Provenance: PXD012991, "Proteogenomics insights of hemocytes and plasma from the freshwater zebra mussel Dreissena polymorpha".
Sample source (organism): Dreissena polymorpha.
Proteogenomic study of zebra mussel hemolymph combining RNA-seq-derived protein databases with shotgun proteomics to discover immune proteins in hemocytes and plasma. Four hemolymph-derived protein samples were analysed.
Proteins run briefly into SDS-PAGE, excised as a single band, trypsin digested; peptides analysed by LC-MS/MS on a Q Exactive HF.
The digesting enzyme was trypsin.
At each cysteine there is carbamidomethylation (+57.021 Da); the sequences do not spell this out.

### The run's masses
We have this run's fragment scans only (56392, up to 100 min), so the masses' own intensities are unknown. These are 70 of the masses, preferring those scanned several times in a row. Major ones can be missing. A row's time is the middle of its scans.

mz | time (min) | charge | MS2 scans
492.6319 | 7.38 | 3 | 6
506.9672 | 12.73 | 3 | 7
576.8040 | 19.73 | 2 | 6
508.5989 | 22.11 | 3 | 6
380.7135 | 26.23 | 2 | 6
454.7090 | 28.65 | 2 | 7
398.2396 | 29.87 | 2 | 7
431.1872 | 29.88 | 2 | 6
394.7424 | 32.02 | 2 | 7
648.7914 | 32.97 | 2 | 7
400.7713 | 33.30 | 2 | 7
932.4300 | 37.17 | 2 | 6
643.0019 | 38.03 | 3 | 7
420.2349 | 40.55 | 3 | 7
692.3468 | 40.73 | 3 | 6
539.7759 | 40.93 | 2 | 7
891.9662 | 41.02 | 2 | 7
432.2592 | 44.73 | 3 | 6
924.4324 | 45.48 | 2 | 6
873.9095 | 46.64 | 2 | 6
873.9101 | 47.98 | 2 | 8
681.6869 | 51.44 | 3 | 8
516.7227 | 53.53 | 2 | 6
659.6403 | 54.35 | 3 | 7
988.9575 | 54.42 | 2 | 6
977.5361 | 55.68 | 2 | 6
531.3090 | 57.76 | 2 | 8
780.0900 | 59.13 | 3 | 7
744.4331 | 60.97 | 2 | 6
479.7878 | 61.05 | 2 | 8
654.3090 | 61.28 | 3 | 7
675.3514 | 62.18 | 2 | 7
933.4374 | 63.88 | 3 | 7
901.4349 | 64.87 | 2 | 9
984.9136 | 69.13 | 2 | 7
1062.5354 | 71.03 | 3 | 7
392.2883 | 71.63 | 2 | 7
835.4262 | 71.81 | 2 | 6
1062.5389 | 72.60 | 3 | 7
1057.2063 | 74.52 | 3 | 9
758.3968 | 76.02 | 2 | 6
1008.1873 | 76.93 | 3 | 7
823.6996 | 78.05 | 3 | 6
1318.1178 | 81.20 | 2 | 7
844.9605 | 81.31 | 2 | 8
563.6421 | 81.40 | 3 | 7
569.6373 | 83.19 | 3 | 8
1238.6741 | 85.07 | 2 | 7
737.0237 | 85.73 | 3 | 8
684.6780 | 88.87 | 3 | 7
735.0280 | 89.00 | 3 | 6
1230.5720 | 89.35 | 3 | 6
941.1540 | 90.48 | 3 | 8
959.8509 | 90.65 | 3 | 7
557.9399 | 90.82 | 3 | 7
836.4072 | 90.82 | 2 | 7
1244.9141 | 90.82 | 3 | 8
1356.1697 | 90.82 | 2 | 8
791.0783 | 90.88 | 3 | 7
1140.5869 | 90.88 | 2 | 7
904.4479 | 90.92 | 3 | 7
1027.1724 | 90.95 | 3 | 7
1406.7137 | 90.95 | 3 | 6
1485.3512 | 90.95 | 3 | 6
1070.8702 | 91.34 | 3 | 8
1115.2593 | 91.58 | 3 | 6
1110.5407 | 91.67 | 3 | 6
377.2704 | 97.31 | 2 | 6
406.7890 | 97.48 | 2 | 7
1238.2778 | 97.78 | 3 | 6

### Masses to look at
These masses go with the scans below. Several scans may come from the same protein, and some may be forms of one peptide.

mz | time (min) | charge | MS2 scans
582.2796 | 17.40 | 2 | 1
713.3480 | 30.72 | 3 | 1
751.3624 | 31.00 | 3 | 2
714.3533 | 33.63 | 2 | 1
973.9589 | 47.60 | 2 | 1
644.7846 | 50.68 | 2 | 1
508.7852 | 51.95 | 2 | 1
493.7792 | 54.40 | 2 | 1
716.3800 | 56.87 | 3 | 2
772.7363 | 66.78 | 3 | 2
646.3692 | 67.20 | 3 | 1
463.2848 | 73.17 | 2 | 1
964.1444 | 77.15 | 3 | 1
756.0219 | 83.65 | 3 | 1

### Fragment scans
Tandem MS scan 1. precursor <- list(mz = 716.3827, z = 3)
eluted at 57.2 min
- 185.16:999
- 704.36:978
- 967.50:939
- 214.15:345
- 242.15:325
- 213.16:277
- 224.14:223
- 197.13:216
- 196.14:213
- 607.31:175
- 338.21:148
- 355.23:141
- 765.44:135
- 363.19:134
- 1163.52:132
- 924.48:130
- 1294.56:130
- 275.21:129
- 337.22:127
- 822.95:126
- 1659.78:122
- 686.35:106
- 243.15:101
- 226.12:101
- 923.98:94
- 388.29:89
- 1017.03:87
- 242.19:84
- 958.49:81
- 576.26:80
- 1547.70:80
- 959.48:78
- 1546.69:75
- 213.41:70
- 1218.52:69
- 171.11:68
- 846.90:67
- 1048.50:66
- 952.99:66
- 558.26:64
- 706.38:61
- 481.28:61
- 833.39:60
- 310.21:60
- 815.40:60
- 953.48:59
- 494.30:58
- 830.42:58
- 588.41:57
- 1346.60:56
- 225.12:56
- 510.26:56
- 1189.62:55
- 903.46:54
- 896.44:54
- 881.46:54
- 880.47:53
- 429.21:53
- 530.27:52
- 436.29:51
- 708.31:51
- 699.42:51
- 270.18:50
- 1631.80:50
Sequence: LVSSDDVGRDEASVQSLLKK isolated at M+1
Probability correct: 90%
Protein: Uncharacterized protein (DPMN_099619, A0A9D4LGQ5)
Matched peaks: y2 at 275.21; y3 at 388.29; y5 at 588.41; y14++ at 765.44; y15++ at 822.95; y16++ at 880.47; y17++ at 923.98; y18++ at 967.50; y19++ at 1017.03; b2 at 213.16; y18-H2O++ at 958.49; a2 at 185.16; y17++ isotope at 924.48

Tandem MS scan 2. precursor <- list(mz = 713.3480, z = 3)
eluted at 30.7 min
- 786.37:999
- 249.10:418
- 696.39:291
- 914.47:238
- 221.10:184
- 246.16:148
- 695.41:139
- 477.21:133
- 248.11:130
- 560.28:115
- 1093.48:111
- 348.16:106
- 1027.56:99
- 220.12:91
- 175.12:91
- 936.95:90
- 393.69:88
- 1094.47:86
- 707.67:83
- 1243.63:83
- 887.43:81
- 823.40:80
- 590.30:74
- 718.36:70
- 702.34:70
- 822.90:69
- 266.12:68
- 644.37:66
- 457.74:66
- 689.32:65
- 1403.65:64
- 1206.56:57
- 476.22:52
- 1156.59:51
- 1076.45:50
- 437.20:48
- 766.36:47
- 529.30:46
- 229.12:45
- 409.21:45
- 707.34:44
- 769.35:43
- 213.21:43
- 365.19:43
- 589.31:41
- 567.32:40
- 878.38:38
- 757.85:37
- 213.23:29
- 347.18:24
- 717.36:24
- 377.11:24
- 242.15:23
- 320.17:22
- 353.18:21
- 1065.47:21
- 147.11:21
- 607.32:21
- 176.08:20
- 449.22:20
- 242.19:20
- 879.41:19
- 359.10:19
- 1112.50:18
Sequence: QHVELQCSEIKPEANEAR
Probability correct: 99%
Protein: Uncharacterized protein (DPMN_138111, A0A9D4JGZ5)
Matched peaks: y1 at 175.12; y2 at 246.16; y5 at 560.28; y6 at 689.32; y7 at 786.37; y7++ at 393.69; y8 at 914.47; y8++ at 457.74; y9 at 1027.56; y10 at 1156.59; y11 at 1243.63; y12 at 1403.65; y12++ at 702.34; y13++ at 766.36; y14++ at 822.90; y15++ at 887.43; y16++ at 936.95; b2 at 266.12; b3 at 365.19; b5 at 607.32; y7-NH3 at 769.35; y8-NH3++ at 449.22; y13-NH3++ at 757.85; b2-H2O at 248.11; b2-NH3 at 249.10; b3-H2O at 347.18; b3-NH3 at 348.16; b4-H2O at 476.22; b4-NH3 at 477.21; b5-H2O at 589.31; b5-NH3 at 590.30; b6-H2O at 717.36; b6-NH3 at 718.36; b7-NH3 at 878.38; b9-H2O at 1093.48; b9-NH3 at 1094.47; b10-H2O at 1206.56; p-H2O+++ at 707.34; p-NH3+++ at 707.67; internal VE at 229.12; internal LQ at 242.15; internal IK at 242.19; internal CSE-H2O at 359.10; internal CSE at 377.11; y14++ isotope at 823.40

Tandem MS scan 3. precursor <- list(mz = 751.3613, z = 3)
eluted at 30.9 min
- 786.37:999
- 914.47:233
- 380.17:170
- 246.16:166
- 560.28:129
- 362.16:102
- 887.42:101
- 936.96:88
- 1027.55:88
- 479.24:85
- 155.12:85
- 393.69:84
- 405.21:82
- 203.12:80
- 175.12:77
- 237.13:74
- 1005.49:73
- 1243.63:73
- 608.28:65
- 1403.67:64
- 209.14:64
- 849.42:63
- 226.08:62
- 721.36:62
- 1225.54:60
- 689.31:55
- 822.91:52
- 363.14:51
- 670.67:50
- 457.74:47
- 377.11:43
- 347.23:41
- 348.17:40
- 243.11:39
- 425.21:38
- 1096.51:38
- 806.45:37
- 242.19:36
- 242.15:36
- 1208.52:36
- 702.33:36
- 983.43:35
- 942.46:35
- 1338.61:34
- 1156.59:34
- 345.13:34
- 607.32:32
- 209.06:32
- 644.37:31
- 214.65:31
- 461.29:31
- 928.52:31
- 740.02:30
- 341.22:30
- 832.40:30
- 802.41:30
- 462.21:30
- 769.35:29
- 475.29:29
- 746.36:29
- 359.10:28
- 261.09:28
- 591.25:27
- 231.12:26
Relative to scan 2, the neutral mass is about 114.04 Da heavier. Shared peaks include that scan's y9, y10, y11, y12, y12++, y14++, y15++ and y16++. Moved by the same mass: that scan's b2 to 380.17 (b3 here), b3 to 479.24 (b4 here), b5 to 721.36 (b6 here).
Sequence: NQHVELQCSEIKPEANEAR
Probability correct: 99%
Protein: Uncharacterized protein (DPMN_138111, A0A9D4JGZ5)
Matched peaks: y1 at 175.12; y2 at 246.16; y5 at 560.28; y6 at 689.31; y7 at 786.37; y7++ at 393.69; y8 at 914.47; y8++ at 457.74; y9 at 1027.55; y10 at 1156.59; y11 at 1243.63; y12 at 1403.67; y12++ at 702.33; y14++ at 822.91; y15++ at 887.42; y16++ at 936.96; y17++ at 1005.49; y17+++ at 670.67; b2 at 243.11; b3 at 380.17; b4 at 479.24; b5 at 608.28; b6 at 721.36; b7 at 849.42; b7++ at 425.21; b10 at 1225.54; b11 at 1338.61; y7-NH3 at 769.35; b2-NH3 at 226.08; b3-H2O at 362.16; b3-NH3 at 363.14; b4-NH3 at 462.21; b4-H2O++ at 231.12; b5-NH3 at 591.25; b7-NH3 at 832.40; internal HV-CO at 209.14; internal HV at 237.13; internal LQ at 242.15; internal IK at 242.19; internal CSE-H2O at 359.10; internal CSE at 377.11

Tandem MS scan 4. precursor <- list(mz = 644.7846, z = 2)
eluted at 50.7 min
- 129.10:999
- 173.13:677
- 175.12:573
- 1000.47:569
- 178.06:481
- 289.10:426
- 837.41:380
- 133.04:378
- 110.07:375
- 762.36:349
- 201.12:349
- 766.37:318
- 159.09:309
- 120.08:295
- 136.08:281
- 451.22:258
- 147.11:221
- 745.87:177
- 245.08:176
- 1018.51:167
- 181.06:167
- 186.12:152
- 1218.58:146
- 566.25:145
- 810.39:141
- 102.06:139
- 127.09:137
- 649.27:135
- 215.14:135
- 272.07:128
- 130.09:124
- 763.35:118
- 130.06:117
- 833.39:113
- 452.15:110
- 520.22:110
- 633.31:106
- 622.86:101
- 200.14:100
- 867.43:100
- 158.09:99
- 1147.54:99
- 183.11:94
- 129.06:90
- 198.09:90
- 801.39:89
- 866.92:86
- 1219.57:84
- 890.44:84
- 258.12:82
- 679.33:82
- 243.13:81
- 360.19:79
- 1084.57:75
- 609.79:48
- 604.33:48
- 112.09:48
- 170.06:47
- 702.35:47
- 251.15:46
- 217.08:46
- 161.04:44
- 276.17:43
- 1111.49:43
Sequence: CQYASIDFER
Probability correct: 99%
Protein: Uncharacterized protein (DPMN_076424, A0A9D3YK29)
Matched peaks: y1 at 175.12; y3 at 451.22; y4 at 566.25; y5 at 679.33; y6 at 766.37; y7 at 837.41; y8 at 1000.47; b2 at 289.10; b3 at 452.15; y1-NH3 at 158.09; y9-NH3 at 1111.49; b2-NH3 at 272.07; a1 at 133.04; imm(E) at 102.06; imm(R-NH3) at 112.09; imm(F) at 120.08; imm(Y) at 136.08

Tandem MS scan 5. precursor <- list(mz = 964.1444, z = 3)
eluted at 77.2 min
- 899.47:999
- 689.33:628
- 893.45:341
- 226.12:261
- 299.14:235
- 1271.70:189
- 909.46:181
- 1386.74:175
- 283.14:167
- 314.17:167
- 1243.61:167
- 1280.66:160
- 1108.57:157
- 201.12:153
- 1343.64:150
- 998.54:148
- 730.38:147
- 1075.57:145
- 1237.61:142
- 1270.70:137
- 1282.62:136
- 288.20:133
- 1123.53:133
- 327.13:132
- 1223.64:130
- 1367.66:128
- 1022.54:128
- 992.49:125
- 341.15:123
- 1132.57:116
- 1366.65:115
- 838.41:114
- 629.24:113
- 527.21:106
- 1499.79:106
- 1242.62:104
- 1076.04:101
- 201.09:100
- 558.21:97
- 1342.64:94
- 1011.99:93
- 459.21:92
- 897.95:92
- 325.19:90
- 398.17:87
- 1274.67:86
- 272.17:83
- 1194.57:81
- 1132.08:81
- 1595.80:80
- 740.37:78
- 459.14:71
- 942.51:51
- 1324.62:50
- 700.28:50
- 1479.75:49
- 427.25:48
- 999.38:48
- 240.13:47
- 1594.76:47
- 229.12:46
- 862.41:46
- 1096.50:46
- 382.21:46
Sequence: YYAEVLKEVAQ[Deamidated]DLEESKYQNAELR isolated at M+1
Probability correct: 90%
Protein: AMP deaminase (DPMN_078197, A0A9D3YM92)
Matched peaks: y2 at 288.20; y6 at 730.38; y7 at 893.45; y9 at 1108.57; y10 at 1237.61; y11 at 1366.65; y12 at 1479.75; y12++ at 740.37; y13 at 1594.76; y14++ at 862.41; y17++ at 1011.99; y18++ at 1076.04; y19++ at 1132.57; y23+++ at 909.46; b2 at 327.13; b3 at 398.17; b4 at 527.21; a2 at 299.14; internal AEL at 314.17; internal LEES at 459.21; y11 isotope at 1367.66

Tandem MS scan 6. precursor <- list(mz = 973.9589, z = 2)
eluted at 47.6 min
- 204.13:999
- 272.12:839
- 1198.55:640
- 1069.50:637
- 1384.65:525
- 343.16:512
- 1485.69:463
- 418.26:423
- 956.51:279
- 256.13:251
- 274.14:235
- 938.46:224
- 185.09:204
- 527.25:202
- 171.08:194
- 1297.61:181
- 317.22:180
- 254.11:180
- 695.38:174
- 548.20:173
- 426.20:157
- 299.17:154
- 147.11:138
Sequence: STTATTSVEMQDNYTIGK
Probability correct: 99%
Protein: Uncharacterized protein (DPMN_138111, A0A9D4JGZ5)
Matched peaks: y1 at 147.11; y2 at 204.13; y3 at 317.22; y4 at 418.26; y6 at 695.38; y8 at 938.46; y9 at 1069.50; y10 at 1198.55; y11 at 1297.61; y12 at 1384.65; y13 at 1485.69; b2-H2O at 171.08; b3-H2O at 272.12; b4-H2O at 343.16; internal TTA-H2O at 256.13; internal TTA at 274.14

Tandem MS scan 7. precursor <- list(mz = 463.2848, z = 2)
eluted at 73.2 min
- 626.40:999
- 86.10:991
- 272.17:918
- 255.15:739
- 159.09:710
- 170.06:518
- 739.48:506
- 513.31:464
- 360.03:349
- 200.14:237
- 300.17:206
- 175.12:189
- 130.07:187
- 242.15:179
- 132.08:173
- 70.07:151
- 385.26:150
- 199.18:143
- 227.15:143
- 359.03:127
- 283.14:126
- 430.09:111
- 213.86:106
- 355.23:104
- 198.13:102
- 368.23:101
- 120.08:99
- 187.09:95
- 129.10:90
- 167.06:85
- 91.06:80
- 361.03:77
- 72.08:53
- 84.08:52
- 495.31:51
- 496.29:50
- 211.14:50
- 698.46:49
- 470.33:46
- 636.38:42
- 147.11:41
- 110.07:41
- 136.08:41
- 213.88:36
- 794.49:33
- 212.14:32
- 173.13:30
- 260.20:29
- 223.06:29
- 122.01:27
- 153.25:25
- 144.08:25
Sequence: WLIQIPR
Probability correct: 99%
Protein: AMP deaminase (DPMN_078197, A0A9D3YM92)
Matched peaks: y1 at 175.12; y2 at 272.17; y3 at 385.26; y4 at 513.31; y5 at 626.40; y6 at 739.48; b2 at 300.17; y2-NH3 at 255.15; y3-NH3 at 368.23; y4-H2O at 495.31; y4-NH3 at 496.29; b5-H2O at 636.38; internal IP at 211.14; internal IQ at 242.15; internal LIQ at 355.23; imm(P) at 70.07; imm(L/I) at 86.10; imm(W) at 159.09

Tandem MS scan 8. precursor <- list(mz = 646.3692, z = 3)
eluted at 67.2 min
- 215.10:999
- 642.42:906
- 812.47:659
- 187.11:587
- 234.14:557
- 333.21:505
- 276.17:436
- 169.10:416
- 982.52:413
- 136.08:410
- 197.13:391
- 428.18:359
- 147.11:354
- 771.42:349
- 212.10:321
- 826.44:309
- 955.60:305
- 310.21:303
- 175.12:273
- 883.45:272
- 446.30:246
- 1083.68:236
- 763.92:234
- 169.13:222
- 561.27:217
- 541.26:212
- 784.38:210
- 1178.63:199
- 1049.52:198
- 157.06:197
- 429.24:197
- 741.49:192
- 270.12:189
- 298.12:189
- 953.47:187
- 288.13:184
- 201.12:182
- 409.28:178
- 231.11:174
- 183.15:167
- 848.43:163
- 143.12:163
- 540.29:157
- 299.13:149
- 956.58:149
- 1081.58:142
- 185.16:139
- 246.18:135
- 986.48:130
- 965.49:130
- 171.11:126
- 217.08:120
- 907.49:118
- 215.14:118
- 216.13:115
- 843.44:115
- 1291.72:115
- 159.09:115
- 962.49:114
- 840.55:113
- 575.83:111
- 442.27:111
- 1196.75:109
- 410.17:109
Sequence: VDVPNSEIKDVVPVIVSK
Probability correct: 99%
Protein: Uncharacterized protein (DPMN_138111, A0A9D4JGZ5)
Matched peaks: y1 at 147.11; y2 at 234.14; y3 at 333.21; y4 at 446.30; y6 at 642.42; y7 at 741.49; y8 at 840.55; y10 at 1083.68; y11 at 1196.75; y15++ at 812.47; b2 at 215.10; b9 at 982.52; y2-H2O at 216.13; y4-NH3++ at 215.14; b9-NH3 at 965.49; a2 at 187.11; internal VP-CO at 169.13; internal VP at 197.13; internal PN at 212.10; internal SE at 217.08; internal PNS at 299.13; internal PVI at 310.21; internal VPVI at 409.28; internal PNSE at 428.18; internal KDVV at 442.27; internal PNSEI at 541.26

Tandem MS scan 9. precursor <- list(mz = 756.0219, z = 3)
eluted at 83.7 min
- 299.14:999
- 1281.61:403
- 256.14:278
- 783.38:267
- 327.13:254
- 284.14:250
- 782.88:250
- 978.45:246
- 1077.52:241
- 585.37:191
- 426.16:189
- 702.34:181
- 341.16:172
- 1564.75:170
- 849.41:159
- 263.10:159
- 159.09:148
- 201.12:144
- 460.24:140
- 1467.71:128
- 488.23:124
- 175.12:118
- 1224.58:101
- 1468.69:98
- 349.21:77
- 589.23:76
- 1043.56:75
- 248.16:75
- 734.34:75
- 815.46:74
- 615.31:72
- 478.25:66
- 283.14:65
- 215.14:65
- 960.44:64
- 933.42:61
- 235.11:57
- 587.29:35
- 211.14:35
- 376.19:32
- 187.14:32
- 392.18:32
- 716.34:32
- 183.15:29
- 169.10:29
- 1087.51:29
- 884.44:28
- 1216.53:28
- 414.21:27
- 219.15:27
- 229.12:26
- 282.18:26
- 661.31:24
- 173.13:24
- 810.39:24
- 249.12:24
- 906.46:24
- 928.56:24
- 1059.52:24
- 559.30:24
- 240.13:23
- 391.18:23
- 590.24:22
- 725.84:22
Sequence: YYFDIPWGFVEFSHETTK
Probability correct: 99%
Protein: Uncharacterized protein (DPMN_138111, A0A9D4JGZ5)
Matched peaks: y2 at 248.16; y3 at 349.21; y4 at 478.25; y5 at 615.31; y6 at 702.34; y7 at 849.41; y8 at 978.45; y9 at 1077.52; y10 at 1224.58; y11 at 1281.61; y12++ at 734.34; y13 at 1564.75; y13++ at 782.88; b2 at 327.13; b4 at 589.23; y4-H2O at 460.24; y8-H2O at 960.44; y9-H2O at 1059.52; y12-NH3++ at 725.84; a2 at 299.14; internal IP-CO at 183.15; internal DI-CO at 201.12; internal IP at 211.14; internal DI at 229.12; internal FS at 235.11; internal PW-CO at 256.14; internal FD at 263.10; internal PW at 284.14; internal PWG at 341.16; internal FDI at 376.19; internal WGF at 391.18; internal YFD at 426.16; internal PWGF at 488.23; internal PWGFV at 587.29; internal PWGFVE at 716.34; imm(W) at 159.09; y13++ isotope at 783.38

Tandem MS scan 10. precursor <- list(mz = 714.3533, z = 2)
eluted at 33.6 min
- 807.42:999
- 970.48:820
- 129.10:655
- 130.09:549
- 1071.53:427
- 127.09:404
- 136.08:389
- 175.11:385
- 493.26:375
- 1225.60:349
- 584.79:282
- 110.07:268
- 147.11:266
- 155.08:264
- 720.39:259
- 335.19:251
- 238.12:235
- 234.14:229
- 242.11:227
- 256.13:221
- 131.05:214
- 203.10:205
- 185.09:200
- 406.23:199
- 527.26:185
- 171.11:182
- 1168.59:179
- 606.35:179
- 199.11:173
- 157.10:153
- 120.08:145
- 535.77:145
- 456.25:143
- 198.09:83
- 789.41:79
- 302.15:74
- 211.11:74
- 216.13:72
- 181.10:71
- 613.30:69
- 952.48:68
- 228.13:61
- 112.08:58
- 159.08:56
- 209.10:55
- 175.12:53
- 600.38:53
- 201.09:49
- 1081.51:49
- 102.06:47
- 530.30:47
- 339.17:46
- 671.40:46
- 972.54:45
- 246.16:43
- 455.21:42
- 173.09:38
Sequence: TTGPTYSNLSATSK
Probability correct: 99%
Protein: Uncharacterized protein (DPMN_076424, A0A9D3YK29)
Matched peaks: y1 at 147.11; y2 at 234.14; y3 at 335.19; y4 at 406.23; y5 at 493.26; y6 at 606.35; y7 at 720.39; y8 at 807.42; y9 at 970.48; y10 at 1071.53; y11 at 1168.59; y11++ at 584.79; y12 at 1225.60; y12++ at 613.30; b2 at 203.10; y1-H2O at 129.10; y1-NH3 at 130.09; y2-H2O at 216.13; y8-H2O at 789.41; y9-H2O at 952.48; y10-H2O++ at 527.26; b2-H2O at 185.09; b3-H2O at 242.11; b4-H2O at 339.17; a2 at 175.11; internal GP-CO at 127.09; internal GP at 155.08; internal TG at 159.08; internal PT-CO at 171.11; internal AT at 173.09; internal PT-H2O at 181.10; internal PT at 199.11; internal NL at 228.13; internal TGP-H2O at 238.12; internal TGP at 256.13; imm(Y) at 136.08

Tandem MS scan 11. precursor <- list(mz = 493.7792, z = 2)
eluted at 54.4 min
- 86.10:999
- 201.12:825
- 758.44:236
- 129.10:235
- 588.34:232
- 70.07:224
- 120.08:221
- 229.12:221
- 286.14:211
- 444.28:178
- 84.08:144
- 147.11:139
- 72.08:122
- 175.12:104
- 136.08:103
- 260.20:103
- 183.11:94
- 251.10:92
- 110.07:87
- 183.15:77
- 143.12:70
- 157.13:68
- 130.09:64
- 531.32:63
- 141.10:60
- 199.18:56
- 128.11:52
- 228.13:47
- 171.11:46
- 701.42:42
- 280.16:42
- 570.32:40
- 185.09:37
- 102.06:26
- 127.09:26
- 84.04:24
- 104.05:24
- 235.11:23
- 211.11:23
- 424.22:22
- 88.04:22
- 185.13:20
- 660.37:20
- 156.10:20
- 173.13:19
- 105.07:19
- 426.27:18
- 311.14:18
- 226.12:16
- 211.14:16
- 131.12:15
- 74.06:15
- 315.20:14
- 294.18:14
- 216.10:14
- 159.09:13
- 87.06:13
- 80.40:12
Sequence: DLGLGSPSLK
Probability correct: 99%
Protein: UspA domain-containing protein (DPMN_004536, A0A9D4MSU4)
Matched peaks: y1 at 147.11; y2 at 260.20; y4 at 444.28; y6 at 588.34; y7 at 701.42; y8 at 758.44; b2 at 229.12; b3 at 286.14; y1-H2O at 129.10; y1-NH3 at 130.09; y4-H2O at 426.27; y6-H2O at 570.32; b2-H2O at 211.11; a1 at 88.04; a2 at 201.12; internal LG-CO at 143.12; internal LG at 171.11; internal SP at 185.09; internal GLG at 228.13; imm(P) at 70.07; imm(K-NH3) at 84.08; imm(L/I) at 86.10

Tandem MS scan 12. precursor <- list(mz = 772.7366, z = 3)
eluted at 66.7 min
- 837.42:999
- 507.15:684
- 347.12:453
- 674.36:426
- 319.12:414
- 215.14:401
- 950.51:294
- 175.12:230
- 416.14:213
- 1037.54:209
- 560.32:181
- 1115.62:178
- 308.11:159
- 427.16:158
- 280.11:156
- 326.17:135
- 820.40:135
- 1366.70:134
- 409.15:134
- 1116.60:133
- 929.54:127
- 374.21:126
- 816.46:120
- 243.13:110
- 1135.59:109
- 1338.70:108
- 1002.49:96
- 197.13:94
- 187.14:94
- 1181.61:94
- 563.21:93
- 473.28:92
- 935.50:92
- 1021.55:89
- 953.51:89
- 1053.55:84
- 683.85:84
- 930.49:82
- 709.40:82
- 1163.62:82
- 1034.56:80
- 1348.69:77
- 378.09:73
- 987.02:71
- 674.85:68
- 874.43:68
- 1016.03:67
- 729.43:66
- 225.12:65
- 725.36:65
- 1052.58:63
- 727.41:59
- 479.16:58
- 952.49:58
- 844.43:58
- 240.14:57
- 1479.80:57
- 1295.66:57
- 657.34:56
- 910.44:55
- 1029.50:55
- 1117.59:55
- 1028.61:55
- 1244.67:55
Sequence: ELTLNRPEVENAIYNSVAQR
Probability correct: 99%
Protein: Band 7 domain-containing protein (DPMN_063722, A0A9D4CBW5)
Matched peaks: y1 at 175.12; y3 at 374.21; y4 at 473.28; y5 at 560.32; y6 at 674.36; y7 at 837.42; y8 at 950.51; y9 at 1021.55; y10 at 1135.59; y17++ at 987.02; y18++ at 1037.54; b2 at 243.13; b6 at 727.41; b8 at 953.51; b9 at 1052.58; b10 at 1181.61; b11 at 1295.66; b12 at 1366.70; b12++ at 683.85; b13 at 1479.80; y6-NH3 at 657.34; y7-NH3 at 820.40; b2-H2O at 225.12; b3-H2O at 326.17; b6-H2O at 709.40; b8-H2O at 935.50; b9-H2O at 1034.56; b10-H2O at 1163.62; b12-H2O at 1348.69; b12-H2O++ at 674.85; a2 at 215.14; a12 at 1338.70

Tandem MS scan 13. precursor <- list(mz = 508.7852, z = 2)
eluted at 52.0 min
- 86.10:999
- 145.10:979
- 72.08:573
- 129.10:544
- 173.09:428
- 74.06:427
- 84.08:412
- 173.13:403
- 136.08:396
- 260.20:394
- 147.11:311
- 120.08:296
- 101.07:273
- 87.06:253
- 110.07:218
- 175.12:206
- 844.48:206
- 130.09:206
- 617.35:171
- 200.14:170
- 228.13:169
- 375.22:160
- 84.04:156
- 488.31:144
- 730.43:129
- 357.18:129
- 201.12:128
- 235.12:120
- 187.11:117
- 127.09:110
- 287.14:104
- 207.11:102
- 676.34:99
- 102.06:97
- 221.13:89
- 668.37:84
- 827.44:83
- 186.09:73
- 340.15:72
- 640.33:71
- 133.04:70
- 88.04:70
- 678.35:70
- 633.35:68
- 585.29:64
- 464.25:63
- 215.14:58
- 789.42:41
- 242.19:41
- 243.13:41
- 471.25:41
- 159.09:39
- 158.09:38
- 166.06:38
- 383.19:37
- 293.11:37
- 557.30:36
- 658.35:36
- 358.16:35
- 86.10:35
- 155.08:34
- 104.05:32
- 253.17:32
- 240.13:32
Sequence: TANLEIDLK
Probability correct: 99%
Protein: Uncharacterized protein (DPMN_138111, A0A9D4JGZ5)
Matched peaks: y1 at 147.11; y2 at 260.20; y3 at 375.22; y4 at 488.31; y5 at 617.35; y6 at 730.43; y7 at 844.48; b2 at 173.09; b3 at 287.14; y1-H2O at 129.10; y1-NH3 at 130.09; y2-H2O at 242.19; y7-NH3 at 827.44; b2-H2O at 155.08; b4-NH3 at 383.19; a1 at 74.06; a2 at 145.10; internal AN-CO at 158.09; internal AN at 186.09; internal NL-CO at 200.14; internal LE-CO at 215.14; internal NL at 228.13; internal LE at 243.13; internal EID-H2O at 340.15; internal NLE at 357.18; internal EID at 358.16; internal LEID at 471.25; imm(E-H2O) at 84.04; imm(K-NH3) at 84.08; imm(L/I) at 86.10; imm(N) at 87.06; imm(D) at 88.04; imm(E) at 102.06

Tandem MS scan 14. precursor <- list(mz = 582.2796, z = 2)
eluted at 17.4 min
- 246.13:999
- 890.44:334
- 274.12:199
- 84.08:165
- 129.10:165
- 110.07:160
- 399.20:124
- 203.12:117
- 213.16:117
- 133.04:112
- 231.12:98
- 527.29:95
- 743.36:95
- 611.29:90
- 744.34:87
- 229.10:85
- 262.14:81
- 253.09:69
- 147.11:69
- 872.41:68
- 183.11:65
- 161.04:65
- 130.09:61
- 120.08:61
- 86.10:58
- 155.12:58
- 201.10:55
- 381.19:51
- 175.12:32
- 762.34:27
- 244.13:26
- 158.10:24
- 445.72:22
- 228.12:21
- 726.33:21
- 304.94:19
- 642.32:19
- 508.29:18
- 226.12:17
Sequence: CIFTDKHDK
Probability correct: 99%
Protein: Uncharacterized protein (DPMN_138111, A0A9D4JGZ5)
Matched peaks: y1 at 147.11; y2 at 262.14; y3 at 399.20; y4 at 527.29; y5 at 642.32; y6 at 743.36; y7 at 890.44; y7++ at 445.72; b2 at 274.12; y1-H2O at 129.10; y1-NH3 at 130.09; y2-H2O at 244.13; y3-H2O at 381.19; a1 at 133.04; a2 at 246.13; internal HD at 253.09; imm(K-NH3) at 84.08; imm(L/I) at 86.10; imm(H) at 110.07; imm(F) at 120.08

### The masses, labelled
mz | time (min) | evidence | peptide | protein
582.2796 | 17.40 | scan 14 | CIFTDKHDK | Uncharacterized protein (A0A9D4JGZ5)
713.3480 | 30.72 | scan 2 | QHVELQCSEIKPEANEAR | Uncharacterized protein (A0A9D4JGZ5)
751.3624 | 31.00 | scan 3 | NQHVELQCSEIKPEANEAR | Uncharacterized protein (A0A9D4JGZ5)
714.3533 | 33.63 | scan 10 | TTGPTYSNLSATSK | Uncharacterized protein (A0A9D3YK29)
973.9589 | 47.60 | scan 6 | STTATTSVEMQDNYTIGK | Uncharacterized protein (A0A9D4JGZ5)
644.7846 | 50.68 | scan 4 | CQYASIDFER | Uncharacterized protein (A0A9D3YK29)
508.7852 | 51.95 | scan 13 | TANLEIDLK | Uncharacterized protein (A0A9D4JGZ5)
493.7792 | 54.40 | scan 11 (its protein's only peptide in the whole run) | DLGLGSPSLK | UspA domain-containing protein (A0A9D4MSU4) (rests on one peptide)
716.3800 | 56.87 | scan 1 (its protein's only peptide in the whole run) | LVSSDDVGRDEASVQSLLKK isolated at M+1 | Uncharacterized protein (A0A9D4LGQ5) (rests on one peptide)
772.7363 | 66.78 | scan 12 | ELTLNRPEVENAIYNSVAQR | Band 7 domain-containing protein (A0A9D4CBW5)
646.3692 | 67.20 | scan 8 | VDVPNSEIKDVVPVIVSK | Uncharacterized protein (A0A9D4JGZ5)
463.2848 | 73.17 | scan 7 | WLIQIPR | AMP deaminase (A0A9D3YM92)
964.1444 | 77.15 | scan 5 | YYAEVLKEVAQ[Deamidated]DLEESKYQNAELR isolated at M+1 | AMP deaminase (A0A9D3YM92)
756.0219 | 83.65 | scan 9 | YYFDIPWGFVEFSHETTK | Uncharacterized protein (A0A9D4JGZ5)

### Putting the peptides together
- Scans 2, 3, 6, 8, 9, 13 and 14: 7 peptides of Uncharacterized protein (DPMN_138111, A0A9D4JGZ5). These scans cover residues 39-56, 95-121, 214-222, 229-246 and 256-274 of its 281 residues.
- Scans 4 and 10: 2 peptides of Uncharacterized protein (DPMN_076424, A0A9D3YK29). These scans cover residues 358-371 and 421-430 of its 449 residues.
- Scans 5 and 7: 2 peptides of AMP deaminase (DPMN_078197, A0A9D3YM92). These scans cover residues 350-373 and 403-409 of its 705 residues.